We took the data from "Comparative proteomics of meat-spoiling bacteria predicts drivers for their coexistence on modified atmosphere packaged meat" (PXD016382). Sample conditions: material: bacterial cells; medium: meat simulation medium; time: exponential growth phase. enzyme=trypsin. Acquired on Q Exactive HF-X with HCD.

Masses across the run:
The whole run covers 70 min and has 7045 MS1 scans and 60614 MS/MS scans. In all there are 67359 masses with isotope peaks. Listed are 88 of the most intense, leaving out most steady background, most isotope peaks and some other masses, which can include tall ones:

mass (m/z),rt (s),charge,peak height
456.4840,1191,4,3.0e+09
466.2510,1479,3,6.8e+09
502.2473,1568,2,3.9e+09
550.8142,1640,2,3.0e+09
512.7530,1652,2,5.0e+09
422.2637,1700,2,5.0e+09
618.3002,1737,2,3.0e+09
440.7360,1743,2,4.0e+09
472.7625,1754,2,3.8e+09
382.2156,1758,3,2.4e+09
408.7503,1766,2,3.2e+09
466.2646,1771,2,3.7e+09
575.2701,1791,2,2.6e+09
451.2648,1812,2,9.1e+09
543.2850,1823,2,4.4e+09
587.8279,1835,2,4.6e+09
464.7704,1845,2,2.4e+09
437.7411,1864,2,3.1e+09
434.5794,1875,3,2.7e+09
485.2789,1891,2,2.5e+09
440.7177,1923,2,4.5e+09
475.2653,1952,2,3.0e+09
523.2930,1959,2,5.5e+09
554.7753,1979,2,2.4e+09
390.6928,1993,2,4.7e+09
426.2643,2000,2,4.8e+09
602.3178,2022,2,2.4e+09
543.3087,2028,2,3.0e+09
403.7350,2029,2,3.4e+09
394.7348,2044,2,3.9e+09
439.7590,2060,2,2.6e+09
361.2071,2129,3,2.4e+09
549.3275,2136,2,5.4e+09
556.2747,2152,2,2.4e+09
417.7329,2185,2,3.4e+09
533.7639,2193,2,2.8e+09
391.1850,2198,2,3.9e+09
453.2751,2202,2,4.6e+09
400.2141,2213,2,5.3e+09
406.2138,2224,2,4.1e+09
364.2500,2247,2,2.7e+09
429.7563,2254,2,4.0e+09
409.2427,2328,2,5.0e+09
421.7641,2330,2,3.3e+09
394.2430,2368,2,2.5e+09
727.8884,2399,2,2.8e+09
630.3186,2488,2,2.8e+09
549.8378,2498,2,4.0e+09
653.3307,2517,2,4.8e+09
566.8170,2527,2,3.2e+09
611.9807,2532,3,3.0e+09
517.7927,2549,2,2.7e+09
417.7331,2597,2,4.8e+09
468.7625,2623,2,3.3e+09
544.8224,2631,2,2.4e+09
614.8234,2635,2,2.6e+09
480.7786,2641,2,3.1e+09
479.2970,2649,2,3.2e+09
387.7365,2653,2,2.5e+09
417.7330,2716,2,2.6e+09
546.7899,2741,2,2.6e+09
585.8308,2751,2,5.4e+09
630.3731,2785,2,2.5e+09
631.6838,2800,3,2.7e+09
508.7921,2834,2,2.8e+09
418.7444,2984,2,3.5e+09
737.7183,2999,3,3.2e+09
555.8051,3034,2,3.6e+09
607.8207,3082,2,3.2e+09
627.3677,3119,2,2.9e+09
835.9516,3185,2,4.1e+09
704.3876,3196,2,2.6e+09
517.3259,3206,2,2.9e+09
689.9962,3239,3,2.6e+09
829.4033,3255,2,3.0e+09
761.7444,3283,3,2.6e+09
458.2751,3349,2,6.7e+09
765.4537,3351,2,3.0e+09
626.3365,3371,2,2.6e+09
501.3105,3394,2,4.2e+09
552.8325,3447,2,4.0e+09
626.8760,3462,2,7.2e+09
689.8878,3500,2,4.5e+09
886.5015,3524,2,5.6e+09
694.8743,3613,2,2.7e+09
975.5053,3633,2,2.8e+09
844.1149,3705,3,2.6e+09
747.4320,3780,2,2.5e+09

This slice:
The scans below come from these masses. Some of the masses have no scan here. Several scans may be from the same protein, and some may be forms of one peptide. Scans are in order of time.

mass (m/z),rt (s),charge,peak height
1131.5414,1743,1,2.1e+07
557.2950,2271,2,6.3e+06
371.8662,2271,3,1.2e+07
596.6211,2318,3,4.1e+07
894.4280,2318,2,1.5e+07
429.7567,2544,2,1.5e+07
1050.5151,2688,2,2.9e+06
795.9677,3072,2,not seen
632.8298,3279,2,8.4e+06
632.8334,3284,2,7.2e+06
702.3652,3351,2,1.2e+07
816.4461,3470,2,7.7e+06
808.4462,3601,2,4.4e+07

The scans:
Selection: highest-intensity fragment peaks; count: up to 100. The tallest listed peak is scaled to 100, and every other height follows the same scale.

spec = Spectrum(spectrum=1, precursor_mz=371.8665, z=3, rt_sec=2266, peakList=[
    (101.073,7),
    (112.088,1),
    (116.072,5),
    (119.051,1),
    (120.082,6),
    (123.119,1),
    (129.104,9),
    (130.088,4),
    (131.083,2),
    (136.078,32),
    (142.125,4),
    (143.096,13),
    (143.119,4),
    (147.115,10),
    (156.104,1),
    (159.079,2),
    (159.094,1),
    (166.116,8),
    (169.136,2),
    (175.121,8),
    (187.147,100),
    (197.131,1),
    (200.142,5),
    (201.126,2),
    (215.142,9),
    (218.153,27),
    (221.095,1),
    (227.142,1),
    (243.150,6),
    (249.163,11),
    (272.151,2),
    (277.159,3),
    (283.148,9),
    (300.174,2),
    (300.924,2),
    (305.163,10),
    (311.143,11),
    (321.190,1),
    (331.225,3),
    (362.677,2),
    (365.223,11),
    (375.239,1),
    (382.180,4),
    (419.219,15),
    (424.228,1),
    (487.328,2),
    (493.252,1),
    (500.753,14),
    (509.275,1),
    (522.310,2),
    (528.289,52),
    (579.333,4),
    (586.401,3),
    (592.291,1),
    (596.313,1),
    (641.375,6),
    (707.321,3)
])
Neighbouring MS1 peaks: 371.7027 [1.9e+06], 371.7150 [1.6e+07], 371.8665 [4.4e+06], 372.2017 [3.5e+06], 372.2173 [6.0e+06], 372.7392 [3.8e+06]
Candidate peptides: {"LYLDYDRR": "very high, 99%"}
Matched peaks: y1 +R (175.121), y2 +R (331.225), y2^2+ (166.116), y4^2+ +YD (305.163), y5^2+ +D (362.677), y6^2+ +L (419.219), y7^2+ +Y (500.753), b2 +LY (277.159), y4-NH3 (592.291), y5-NH3 (707.321), a2 (249.163), imm(R-NH3) (112.088), imm(Y) (136.078)

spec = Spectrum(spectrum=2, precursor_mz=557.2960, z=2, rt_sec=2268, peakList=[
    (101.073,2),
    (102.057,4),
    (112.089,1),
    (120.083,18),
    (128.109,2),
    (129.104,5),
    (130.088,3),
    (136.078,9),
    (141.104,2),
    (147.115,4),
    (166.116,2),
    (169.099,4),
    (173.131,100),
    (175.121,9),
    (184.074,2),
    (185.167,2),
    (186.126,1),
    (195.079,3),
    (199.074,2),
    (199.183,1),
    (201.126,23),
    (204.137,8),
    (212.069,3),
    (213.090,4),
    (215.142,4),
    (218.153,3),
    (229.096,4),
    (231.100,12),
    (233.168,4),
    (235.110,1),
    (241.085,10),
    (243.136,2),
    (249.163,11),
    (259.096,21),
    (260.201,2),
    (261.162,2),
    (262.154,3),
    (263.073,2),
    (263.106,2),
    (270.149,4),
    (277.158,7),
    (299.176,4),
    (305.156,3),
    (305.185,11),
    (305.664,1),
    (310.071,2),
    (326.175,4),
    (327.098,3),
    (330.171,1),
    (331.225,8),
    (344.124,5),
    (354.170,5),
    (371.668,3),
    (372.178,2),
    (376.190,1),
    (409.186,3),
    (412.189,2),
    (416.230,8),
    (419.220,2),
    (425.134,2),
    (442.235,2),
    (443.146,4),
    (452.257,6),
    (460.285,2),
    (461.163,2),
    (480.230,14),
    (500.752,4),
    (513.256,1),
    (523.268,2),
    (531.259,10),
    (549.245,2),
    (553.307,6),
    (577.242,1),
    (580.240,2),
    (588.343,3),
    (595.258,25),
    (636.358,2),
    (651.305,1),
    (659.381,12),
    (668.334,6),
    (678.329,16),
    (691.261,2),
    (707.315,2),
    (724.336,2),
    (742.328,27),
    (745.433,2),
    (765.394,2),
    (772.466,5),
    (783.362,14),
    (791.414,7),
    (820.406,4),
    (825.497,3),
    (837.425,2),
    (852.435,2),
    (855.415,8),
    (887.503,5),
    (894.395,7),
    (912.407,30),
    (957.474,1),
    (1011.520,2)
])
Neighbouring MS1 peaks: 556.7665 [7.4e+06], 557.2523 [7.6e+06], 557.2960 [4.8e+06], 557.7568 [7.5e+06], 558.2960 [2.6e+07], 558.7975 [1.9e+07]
Same neutral mass as scan 1, in a different charge state and at about the same time. Recurring here: that scan's b2, y1, y2, y4^2+, y6^2+ and y7^2+.
Candidate peptides: {"LYLDYDRR": "high, 90%"}
Matched peaks: y1 +R (175.121), y2 +R (331.225), y4^2+ +YD (305.156), y5 +D (724.336), y6 +L (837.425), y6^2+ (419.220), y7^2+ +Y (500.752), b2 +LY (277.158), b5 +LDY (668.334), b6 +D (783.362), y5-NH3 (707.315), y6-NH3 (820.406), a2 (249.163), imm(R-NH3) (112.089), imm(Y) (136.078)

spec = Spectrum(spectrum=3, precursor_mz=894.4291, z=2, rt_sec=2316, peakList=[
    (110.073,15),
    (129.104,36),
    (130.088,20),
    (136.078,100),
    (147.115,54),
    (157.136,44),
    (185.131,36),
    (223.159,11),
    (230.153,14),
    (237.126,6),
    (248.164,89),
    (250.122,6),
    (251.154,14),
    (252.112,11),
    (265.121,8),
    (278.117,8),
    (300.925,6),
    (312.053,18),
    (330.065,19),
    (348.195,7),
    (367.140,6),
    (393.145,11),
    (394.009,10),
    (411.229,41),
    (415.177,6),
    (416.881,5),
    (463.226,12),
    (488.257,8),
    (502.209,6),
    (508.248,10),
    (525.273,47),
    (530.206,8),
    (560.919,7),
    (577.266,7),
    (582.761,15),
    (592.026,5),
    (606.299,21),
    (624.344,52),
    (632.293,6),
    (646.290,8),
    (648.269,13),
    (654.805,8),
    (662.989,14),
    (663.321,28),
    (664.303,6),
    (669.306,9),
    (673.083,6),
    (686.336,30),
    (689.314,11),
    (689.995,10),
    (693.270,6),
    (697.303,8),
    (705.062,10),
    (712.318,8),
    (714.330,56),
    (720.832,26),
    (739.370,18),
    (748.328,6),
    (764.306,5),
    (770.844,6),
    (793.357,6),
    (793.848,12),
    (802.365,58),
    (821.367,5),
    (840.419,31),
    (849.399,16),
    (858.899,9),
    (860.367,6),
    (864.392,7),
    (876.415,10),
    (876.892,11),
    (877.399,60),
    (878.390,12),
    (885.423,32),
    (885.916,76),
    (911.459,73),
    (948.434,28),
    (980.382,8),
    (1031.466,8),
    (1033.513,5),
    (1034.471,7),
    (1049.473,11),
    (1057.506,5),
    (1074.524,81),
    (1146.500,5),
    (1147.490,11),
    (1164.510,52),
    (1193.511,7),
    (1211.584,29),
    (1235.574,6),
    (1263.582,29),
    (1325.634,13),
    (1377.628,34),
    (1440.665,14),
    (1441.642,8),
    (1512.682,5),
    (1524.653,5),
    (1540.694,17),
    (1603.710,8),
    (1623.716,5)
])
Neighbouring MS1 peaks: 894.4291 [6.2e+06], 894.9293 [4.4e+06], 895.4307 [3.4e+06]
Candidate peptides: {"ALYDNHYATDVNYTK": "very high, 99%"}
Matched peaks: y1 +K (147.115), y2 +T (248.164), y3 +Y (411.229), y4 +N (525.273), y5 +V (624.344), y6 +D (739.370), y7 +T (840.419), y8 +A (911.459), y9 +Y (1074.524), y10 +H (1211.584), y10^2+ (606.299), y11 +N (1325.634), y11^2+ (663.321), y12 +D (1440.665), y12^2+ (720.832), y13 +Y (1603.710), y13^2+ (802.365), y14^2+ +L (858.899), b2 +AL (185.131), b3 +Y (348.195), b4 +D (463.226), b5 +N (577.266), b6 +H (714.330), b7 +Y (877.399), b8 +A (948.434), b9 +T (1049.473), b10 +D (1164.510), b10^2+ (582.761), b11 +V (1263.582), b11^2+ (632.293), b12 +N (1377.628), b12^2+ (689.314), b13 +Y (1540.694), b13^2+ (770.844), b14^2+ +T (821.367), y1-H2O (129.104), y1-NH3 (130.088), y2-H2O (230.153), y4-NH3 (508.248), y9-NH3 (1057.506), y11-NH3^2+ (654.805), y12-NH3^2+ (712.318), y13-H2O^2+ (793.357), y13-NH3^2+ (793.848), b6-NH3 (697.303), b7-NH3 (860.367), b9-H2O (1031.466), b10-H2O (1146.500), b10-NH3 (1147.490), b14-H2O (1623.716), a2 (157.136), a6 (686.336), a7 (849.399), parent-H2O^2+ (885.423), parent-NH3^2+ (885.916), int. YT-CO (237.126), int. NY-CO (250.122), int. NH (252.112), int. YT (265.121), int. NY (278.117), int. DNH (367.140), int. YDN (393.145), int. NHY (415.177), int. YDNH (530.206), imm(H) (110.073), imm(Y) (136.078)

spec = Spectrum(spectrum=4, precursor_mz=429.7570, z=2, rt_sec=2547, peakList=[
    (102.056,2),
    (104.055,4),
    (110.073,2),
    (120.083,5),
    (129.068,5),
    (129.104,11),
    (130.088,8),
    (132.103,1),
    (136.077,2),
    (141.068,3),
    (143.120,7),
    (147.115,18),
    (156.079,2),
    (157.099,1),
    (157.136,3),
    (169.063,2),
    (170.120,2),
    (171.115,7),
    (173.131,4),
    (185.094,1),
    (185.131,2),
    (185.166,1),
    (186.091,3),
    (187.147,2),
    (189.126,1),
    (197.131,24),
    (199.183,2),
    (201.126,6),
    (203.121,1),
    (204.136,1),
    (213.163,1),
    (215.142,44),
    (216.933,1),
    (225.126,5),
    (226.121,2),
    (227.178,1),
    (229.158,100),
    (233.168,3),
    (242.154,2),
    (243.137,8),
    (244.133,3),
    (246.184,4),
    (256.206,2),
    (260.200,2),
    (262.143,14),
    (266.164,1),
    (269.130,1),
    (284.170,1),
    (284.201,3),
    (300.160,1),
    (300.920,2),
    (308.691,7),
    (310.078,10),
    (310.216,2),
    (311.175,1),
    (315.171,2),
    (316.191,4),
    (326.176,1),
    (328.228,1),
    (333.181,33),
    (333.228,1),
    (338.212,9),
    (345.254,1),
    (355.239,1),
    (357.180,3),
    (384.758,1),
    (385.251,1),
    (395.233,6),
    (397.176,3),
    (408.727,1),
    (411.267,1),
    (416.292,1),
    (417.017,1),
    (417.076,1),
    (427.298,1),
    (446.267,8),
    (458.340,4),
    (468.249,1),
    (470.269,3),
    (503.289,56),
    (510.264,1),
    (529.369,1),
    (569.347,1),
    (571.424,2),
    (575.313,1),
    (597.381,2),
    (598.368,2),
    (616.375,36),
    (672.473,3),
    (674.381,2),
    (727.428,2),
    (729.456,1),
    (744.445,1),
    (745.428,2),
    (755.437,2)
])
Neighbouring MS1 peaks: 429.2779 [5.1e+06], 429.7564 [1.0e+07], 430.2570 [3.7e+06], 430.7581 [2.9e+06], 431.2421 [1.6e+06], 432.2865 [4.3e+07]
Candidate peptides: {"EILGIADK": "very high, 99%"}
Matched peaks: y1 +K (147.115), y2 +D (262.143), y3 +A (333.181), y4 +I (446.267), y5 +G (503.289), y6 +L (616.375), y6^2+ (308.691), y7 +I (729.456), b2 +EI (243.137), y1-H2O (129.104), y1-NH3 (130.088), y2-H2O (244.133), y3-H2O (315.171), y6-H2O (598.368), b2-H2O (225.126), b3-H2O (338.212), b4-H2O (395.233), a1 (102.056), a2 (215.142), a3 (328.228), int. LG-CO (143.120), int. IA-CO (157.136), int. LG (171.115), int. IA (185.131), int. IL-CO (199.183), int. IL (227.178), int. GIA (242.154), int. ILG (284.201), int. IAD (300.160), int. LGIA (355.239), int. GIAD (357.180)
Further peaks fit a co-eluting peptide: ANTLLVVK/2 at m/z 429.28, with b2 (186.091), y2 (246.184), y3 (345.254), y4 (458.340), y5 (571.424), y6 (672.473)

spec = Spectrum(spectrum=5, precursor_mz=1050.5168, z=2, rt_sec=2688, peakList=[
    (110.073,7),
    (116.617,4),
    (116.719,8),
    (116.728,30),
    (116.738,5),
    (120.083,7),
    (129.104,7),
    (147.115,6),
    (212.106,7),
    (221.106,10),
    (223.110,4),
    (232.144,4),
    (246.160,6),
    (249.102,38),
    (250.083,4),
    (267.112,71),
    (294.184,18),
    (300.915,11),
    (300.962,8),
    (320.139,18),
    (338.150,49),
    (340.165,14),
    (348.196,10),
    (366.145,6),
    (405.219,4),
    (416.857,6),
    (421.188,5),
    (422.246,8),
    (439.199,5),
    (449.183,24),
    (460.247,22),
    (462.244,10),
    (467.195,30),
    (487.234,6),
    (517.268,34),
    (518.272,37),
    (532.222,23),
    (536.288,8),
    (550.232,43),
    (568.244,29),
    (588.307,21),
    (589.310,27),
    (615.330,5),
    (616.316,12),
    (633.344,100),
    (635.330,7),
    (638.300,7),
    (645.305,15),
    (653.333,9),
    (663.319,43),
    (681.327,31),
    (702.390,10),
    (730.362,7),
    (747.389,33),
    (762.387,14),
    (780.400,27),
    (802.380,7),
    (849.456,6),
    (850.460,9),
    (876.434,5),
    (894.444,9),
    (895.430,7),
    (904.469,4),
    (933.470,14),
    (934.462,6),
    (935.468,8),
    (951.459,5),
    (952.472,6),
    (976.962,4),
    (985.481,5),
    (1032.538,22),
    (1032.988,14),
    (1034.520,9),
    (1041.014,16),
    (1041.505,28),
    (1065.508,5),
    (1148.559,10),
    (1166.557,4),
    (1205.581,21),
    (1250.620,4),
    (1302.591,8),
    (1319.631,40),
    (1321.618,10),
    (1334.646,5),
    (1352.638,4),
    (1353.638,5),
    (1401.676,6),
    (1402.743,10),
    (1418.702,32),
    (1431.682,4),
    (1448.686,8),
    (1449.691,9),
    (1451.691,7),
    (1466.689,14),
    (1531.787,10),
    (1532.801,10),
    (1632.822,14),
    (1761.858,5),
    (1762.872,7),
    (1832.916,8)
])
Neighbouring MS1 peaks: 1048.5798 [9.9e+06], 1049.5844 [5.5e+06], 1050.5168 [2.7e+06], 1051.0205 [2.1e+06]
Candidate peptides: {"EHAETIVNGNTWNPNQFK selected as M+1": "very high, 99%"}
Matched peaks: y1 +K (147.115), y2 +F (294.184), y3 +Q (422.246), y4 +N (536.288), y5 +P (633.344), y6 +N (747.389), y7 +W (933.470), y8 +T (1034.520), y9 +N (1148.559), y10 +G (1205.581), y11 +N (1319.631), y12 +V (1418.702), y13 +I (1531.787), y14 +T (1632.822), y16 +AE (1832.916), y17^2+ +H (985.481), b2 +EH (267.112), b3 +A (338.150), b4 +E (467.195), b5 +T (568.244), b6 +I (681.327), b7 +V (780.400), b8 +N (894.444), b9 +G (951.459), b10 +N (1065.508), b11 +T (1166.557), b12 +W (1352.638), b13 +N (1466.689), b17^2+ (976.962), y1-H2O (129.104), y3-NH3 (405.219), y5-NH3 (616.316), y6-NH3 (730.362), y11-NH3 (1302.591), y12-NH3 (1401.676), b2-H2O (249.102), b3-H2O (320.139), b4-H2O (449.183), b5-H2O (550.232), b6-H2O (663.319), b7-H2O (762.387), b8-H2O (876.434), b13-H2O (1448.686), a4 (439.199), a6 (653.333), parent-H2O^2+ (1041.014), parent-NH3^2+ (1041.505), int. NP (212.106), int. PNQ (340.165), int. PNQF (487.234), imm(H) (110.073), imm(F) (120.083), b12 13C (1353.638), b13-H2O 13C (1449.691), y13 13C (1532.801)

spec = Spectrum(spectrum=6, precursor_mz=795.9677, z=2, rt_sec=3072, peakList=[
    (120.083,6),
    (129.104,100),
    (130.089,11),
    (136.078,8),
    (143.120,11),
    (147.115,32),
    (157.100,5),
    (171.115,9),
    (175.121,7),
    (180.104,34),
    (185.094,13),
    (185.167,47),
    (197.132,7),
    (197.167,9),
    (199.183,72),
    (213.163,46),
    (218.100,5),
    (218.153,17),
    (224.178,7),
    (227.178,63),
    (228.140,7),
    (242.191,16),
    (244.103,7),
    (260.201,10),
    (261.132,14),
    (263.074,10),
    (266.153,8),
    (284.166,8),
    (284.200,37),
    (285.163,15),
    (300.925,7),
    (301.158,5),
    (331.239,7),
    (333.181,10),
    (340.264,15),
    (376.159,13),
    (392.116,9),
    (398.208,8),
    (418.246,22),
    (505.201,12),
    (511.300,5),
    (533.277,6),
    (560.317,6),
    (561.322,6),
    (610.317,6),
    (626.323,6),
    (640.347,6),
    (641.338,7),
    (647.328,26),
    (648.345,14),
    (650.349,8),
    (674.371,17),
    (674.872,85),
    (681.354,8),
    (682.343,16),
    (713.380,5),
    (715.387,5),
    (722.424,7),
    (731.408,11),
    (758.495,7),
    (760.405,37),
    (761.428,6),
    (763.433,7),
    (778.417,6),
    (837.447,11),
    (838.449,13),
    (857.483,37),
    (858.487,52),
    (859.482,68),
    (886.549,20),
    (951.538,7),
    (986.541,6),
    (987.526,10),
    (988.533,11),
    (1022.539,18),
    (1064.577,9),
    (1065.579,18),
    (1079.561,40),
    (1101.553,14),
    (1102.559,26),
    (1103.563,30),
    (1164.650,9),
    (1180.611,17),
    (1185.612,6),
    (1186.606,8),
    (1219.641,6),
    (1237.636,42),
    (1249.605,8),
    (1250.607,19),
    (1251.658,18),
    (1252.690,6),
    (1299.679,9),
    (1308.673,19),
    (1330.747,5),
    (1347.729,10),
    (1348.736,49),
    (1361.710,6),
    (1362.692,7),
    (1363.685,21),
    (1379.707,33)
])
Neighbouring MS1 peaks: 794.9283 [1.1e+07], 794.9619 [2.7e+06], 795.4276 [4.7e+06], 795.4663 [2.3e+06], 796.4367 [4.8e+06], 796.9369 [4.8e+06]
Candidate peptides: no reliable match

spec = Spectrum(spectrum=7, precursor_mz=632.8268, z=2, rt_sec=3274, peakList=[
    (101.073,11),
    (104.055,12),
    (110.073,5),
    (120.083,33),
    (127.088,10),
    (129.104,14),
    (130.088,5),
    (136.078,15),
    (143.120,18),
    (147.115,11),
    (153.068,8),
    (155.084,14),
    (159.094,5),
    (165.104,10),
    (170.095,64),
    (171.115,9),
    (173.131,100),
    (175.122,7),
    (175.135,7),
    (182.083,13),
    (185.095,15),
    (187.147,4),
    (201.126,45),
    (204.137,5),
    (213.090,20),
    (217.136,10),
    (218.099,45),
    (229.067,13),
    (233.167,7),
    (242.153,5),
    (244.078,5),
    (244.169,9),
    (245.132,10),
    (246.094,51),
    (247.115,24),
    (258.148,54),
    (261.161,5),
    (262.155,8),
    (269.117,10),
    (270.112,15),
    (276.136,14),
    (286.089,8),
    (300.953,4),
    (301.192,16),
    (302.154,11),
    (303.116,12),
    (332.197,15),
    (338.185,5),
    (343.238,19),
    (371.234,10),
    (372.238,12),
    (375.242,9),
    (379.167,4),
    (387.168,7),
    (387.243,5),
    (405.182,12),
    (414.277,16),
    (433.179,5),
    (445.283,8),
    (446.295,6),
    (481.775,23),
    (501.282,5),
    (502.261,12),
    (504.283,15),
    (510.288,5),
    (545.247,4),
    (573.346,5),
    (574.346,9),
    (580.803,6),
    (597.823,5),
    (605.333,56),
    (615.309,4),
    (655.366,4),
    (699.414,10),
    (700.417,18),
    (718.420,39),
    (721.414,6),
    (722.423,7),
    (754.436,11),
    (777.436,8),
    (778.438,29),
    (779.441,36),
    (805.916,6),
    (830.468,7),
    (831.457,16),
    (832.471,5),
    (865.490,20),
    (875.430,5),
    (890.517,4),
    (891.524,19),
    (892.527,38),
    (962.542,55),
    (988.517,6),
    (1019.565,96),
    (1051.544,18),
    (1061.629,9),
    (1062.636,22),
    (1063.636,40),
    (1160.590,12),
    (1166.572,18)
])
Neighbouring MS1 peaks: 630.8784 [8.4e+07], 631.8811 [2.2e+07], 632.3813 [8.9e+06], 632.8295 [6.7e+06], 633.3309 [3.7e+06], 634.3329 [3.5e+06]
Candidate peptides: {"NMGPFLTELSR": "high, 90%"}
Matched peaks: y1 +R (175.122), y2 +S (262.155), y3 +L (375.242), y4 +E (504.283), y5 +T (605.333), y6 +L (718.420), y7 +F (865.490), y8 +P (962.542), y8^2+ (481.775), y9 +G (1019.565), y9^2+ (510.288), b2 +NM (246.094), b3 +G (303.116), y9-H2O^2+ (501.282), b2-NH3 (229.067), b3-NH3 (286.089), a2 (218.099), int. GPF (302.154), imm(M) (104.055), imm(F) (120.083)

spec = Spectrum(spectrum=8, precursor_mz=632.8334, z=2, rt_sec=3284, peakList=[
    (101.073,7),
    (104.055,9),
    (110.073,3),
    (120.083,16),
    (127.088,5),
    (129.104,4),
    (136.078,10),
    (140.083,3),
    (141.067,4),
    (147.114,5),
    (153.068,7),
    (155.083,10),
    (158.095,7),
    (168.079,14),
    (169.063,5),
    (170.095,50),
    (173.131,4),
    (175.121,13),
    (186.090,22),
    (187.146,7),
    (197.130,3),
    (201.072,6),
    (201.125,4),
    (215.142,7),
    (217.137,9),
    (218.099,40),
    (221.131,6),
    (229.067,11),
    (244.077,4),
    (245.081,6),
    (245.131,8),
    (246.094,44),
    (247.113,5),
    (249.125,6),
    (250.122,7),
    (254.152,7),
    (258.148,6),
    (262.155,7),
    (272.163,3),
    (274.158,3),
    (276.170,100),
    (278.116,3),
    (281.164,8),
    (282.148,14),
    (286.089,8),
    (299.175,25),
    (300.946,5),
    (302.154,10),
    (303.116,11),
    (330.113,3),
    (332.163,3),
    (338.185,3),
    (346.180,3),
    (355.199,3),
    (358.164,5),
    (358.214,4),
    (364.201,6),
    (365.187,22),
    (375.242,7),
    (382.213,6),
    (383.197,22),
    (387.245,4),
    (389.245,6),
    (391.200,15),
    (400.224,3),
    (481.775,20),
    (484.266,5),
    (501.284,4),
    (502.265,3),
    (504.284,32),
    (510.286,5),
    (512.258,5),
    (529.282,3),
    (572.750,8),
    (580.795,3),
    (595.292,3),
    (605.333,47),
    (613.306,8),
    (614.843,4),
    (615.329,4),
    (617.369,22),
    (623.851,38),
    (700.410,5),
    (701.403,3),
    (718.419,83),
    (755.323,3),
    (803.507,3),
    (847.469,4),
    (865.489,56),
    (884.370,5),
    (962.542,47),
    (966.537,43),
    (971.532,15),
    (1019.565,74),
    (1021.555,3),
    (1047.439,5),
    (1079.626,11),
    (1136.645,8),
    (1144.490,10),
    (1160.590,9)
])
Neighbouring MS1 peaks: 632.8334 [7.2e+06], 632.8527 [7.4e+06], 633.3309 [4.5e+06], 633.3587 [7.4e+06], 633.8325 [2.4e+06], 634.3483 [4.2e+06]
Same precursor as scan 7 and at about the same time. Recurring here: scan 7's y4, y5, y6, y7, y8, y8^2+, y9 and y9^2+.
Candidate peptides: {"NMGPFLTELSR": "high, 90%"}
Matched peaks: y1 +R (175.121), y2 +S (262.155), y3 +L (375.242), y4 +E (504.284), y5 +T (605.333), y6 +L (718.419), y7 +F (865.489), y8 +P (962.542), y8^2+ (481.775), y9 +G (1019.565), y9^2+ (510.286), b2 +NM (246.094), b3 +G (303.116), y1-NH3 (158.095), y2-NH3 (245.131), y3-NH3 (358.214), y6-H2O (700.410), y9-H2O^2+ (501.284), b2-NH3 (229.067), b3-NH3 (286.089), a2 (218.099), int. GP-CO (127.088), int. GP (155.083), int. LS-CO (173.131), int. LT-CO (187.146), int. LT-H2O (197.130), int. LS (201.125), int. LT (215.142), int. GPF (302.154), imm(M) (104.055), imm(F) (120.083)

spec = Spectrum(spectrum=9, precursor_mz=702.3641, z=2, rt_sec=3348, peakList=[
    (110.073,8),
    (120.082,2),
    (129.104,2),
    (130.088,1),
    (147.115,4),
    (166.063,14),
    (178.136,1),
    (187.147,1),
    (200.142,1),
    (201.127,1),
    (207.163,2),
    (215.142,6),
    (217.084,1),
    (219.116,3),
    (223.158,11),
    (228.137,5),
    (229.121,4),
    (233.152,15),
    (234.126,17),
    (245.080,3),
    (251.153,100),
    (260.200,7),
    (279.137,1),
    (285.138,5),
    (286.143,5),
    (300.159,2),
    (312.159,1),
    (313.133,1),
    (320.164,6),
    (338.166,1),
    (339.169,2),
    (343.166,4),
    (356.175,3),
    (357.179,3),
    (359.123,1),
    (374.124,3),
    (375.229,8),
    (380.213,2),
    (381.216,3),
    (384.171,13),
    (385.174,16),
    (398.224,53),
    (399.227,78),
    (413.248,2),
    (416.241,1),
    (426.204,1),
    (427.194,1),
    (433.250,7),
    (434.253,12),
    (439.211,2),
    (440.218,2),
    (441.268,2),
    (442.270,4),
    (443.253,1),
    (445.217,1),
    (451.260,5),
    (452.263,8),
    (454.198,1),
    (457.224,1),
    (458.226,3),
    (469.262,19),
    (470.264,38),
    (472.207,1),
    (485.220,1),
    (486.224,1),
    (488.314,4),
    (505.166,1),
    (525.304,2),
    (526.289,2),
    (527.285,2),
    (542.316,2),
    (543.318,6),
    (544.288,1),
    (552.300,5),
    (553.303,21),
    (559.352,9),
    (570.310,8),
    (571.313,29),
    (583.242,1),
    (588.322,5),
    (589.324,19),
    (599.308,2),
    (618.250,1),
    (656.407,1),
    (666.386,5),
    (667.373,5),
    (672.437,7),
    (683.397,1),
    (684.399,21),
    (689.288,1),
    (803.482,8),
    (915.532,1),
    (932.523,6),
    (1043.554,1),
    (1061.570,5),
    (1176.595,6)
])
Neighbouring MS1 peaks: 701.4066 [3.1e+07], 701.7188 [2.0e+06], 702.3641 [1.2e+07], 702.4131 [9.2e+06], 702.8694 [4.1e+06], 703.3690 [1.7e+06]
Candidate peptides: {"GGLDEEMIAIDLK": "high, 90%"}
Matched peaks: y1 +K (147.115), y2 +L (260.200), y3 +D (375.229), y4 +I (488.314), y5 +A (559.352), y6 +I (672.437), y7 +M (803.482), y8 +E (932.523), y9 +E (1061.570), y10 +D (1176.595), b3 +GGL (228.137), b4 +D (343.166), b5 +E (472.207), y1-H2O (129.104), y1-NH3 (130.088), y9-H2O (1043.554), b5-H2O (454.198), b6-H2O (583.242), a3 (200.142)

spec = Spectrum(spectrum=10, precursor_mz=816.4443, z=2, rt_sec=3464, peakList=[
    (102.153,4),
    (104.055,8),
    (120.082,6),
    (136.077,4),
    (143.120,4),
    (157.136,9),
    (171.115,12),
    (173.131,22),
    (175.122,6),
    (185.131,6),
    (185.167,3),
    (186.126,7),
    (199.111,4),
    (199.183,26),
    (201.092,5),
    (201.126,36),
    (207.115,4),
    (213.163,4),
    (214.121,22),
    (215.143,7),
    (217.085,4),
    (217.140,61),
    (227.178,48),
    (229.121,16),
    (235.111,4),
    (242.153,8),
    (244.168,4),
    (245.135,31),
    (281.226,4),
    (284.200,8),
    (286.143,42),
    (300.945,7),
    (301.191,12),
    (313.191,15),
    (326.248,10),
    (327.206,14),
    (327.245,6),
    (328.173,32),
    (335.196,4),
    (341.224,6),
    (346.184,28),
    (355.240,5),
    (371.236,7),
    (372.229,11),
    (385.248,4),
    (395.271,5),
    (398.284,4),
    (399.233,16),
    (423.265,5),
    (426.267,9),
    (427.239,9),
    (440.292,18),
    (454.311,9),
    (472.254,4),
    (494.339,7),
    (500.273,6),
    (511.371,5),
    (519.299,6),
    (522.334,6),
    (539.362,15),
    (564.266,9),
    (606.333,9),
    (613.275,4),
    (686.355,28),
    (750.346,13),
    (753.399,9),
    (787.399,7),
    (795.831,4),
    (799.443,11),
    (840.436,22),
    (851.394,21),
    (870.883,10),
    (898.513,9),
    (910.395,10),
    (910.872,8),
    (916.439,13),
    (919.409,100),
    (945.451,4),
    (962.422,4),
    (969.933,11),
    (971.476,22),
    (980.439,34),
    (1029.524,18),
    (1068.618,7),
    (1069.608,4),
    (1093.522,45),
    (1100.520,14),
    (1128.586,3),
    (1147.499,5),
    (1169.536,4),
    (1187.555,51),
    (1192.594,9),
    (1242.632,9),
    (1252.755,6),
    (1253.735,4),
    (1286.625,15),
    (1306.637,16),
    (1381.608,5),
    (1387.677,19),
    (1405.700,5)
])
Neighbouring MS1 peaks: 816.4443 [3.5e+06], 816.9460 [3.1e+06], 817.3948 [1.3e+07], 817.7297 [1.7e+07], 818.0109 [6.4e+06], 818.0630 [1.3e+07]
Candidate peptides: {"LLVNVIETWNM[Oxidation]QR": "very high, 99%"}
Matched peaks: y1 +R (175.122), y4 +NM[Oxidation]Q (564.266), y5 +W (750.346), y6 +T (851.394), y7 +E (980.439), y8 +I (1093.522), y9 +V (1192.594), y10 +N (1306.637), y11 +V (1405.700), b2 +LL (227.178), b3 +V (326.248), b4 +N (440.292), b5 +V (539.362), b9 (1068.618), y6-CH4SO (787.399), y7-CH4SO (916.439), y7-H2O (962.422), y8-CH4SO (1029.524), y10-CH4SO (1242.632), b4-NH3 (423.265), b5-NH3 (522.334), a2 (199.183), a5 (511.371), int. VNV (313.191), int. LVN (327.206), imm(M) (104.055)
Further peaks fit a co-eluting peptide: DIGLLTPPDFSFSDTEENHSTK/3 at m/z 817.39, with b2 (229.121), b3 (286.143), y3 (335.196), y4 (472.254), y10 (1147.499), y12 (1381.608)

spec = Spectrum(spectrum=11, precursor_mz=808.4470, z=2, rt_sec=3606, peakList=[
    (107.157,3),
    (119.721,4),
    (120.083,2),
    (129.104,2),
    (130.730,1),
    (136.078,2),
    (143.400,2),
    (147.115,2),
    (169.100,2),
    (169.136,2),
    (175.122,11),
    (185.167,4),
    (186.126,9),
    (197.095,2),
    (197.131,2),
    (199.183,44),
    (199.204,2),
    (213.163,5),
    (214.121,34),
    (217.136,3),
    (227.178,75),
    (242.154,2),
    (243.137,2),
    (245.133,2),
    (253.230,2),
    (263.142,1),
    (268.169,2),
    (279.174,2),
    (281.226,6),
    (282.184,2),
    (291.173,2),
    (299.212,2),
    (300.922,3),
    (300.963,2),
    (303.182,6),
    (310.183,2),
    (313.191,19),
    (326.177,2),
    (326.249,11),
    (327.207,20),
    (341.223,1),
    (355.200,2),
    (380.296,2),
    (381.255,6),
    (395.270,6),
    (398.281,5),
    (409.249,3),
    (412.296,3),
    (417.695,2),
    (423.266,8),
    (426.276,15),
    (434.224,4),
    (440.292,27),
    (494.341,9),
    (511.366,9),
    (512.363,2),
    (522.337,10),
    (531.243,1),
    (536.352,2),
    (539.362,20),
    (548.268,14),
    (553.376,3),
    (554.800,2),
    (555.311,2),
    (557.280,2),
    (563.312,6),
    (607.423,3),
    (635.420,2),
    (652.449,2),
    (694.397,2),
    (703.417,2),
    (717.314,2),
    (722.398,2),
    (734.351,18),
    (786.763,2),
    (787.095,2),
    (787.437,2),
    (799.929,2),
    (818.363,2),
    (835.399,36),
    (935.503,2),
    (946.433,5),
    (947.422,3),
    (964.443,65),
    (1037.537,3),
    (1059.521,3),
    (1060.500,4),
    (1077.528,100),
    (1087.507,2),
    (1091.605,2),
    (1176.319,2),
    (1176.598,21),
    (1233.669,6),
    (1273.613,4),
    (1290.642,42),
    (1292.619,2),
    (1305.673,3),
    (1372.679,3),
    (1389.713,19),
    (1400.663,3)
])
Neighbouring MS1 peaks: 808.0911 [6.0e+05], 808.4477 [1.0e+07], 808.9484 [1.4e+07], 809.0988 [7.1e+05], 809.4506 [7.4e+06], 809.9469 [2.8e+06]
Compared with scan 10, this peptide measures about 15.99 Da lighter. Recurring here: that scan's b2, b3, b4, b5 and y1. Moved by the same mass: scan 10's y4 to 548.268, y5 to 734.351, y6 to 835.399, y7 to 964.443, y8 to 1077.528.
Candidate peptides: {"LLVNVIETWNMQR": "very high, 99%"}
Matched peaks: y1 +R (175.122), y2 +Q (303.182), y3 +M (434.224), y4 +N (548.268), y5 +W (734.351), y6 +T (835.399), y7 +E (964.443), y8 +I (1077.528), y9 +V (1176.598), y10 +N (1290.642), y11 +V (1389.713), b2 +LL (227.178), b3 +V (326.249), b4 +N (440.292), b5 +V (539.362), b6 +I (652.449), y4-NH3 (531.243), y7-H2O (946.433), y7-NH3 (947.422), y8-H2O (1059.521), y8-NH3 (1060.500), y10-NH3 (1273.613), y11-NH3 (1372.679), b4-NH3 (423.266), b5-NH3 (522.337), b6-NH3 (635.420), a2 (199.183), a4 (412.296), a5 (511.366), parent-NH3^2+ (799.929), int. LV-CO (185.167), int. VN-CO (186.126), int. LV (213.163), int. VN (214.121), int. IE (243.137), int. VNV (313.191), int. LVN (327.207), int. LVNV (426.276)

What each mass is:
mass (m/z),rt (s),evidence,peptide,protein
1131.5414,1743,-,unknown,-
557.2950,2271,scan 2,LYLDYDRR,Bacteriocin immunity protein (A0ABP2B9Q8)
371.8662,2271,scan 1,LYLDYDRR,Bacteriocin immunity protein (A0ABP2B9Q8)
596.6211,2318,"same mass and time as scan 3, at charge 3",ALYDNHYATDVNYTK,Endolytic transglycosylase MltG (A0A9Q3SYC5)
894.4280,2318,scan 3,ALYDNHYATDVNYTK,Endolytic transglycosylase MltG (A0A9Q3SYC5)
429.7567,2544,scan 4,EILGIADK,Bacteriocin immunity protein (A0ABP2B9Q8)
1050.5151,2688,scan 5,EHAETIVNGNTWNPNQFK selected as M+1,Endolytic transglycosylase MltG (A0A9Q3SYC5)
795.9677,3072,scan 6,unknown,-
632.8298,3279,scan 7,NMGPFLTELSR,Bacteriocin immunity protein (A0ABP2B9Q8)
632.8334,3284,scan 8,NMGPFLTELSR,Bacteriocin immunity protein (A0ABP2B9Q8)
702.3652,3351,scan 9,GGLDEEMIAIDLK,Bacteriocin immunity protein (A0ABP2B9Q8)
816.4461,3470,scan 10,LLVNVIETWNM[Oxidation]QR,Endolytic transglycosylase MltG (A0A9Q3SYC5)
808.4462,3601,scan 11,LLVNVIETWNMQR,Endolytic transglycosylase MltG (A0A9Q3SYC5)

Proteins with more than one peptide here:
- Scans 1, 2, 4, 7, 8 and 9: 4 peptides of Bacteriocin immunity protein (C122C_0059, A0ABP2B9Q8). These scans cover residues 27-34, 38-50 and 65-83 of its 88 residues.
- Scans 3, 5, 10 and 11: 3 peptides of Endolytic transglycosylase MltG (C122C_0841, A0A9Q3SYC5). These scans cover residues 369-386 and 400-427 of its 430 residues.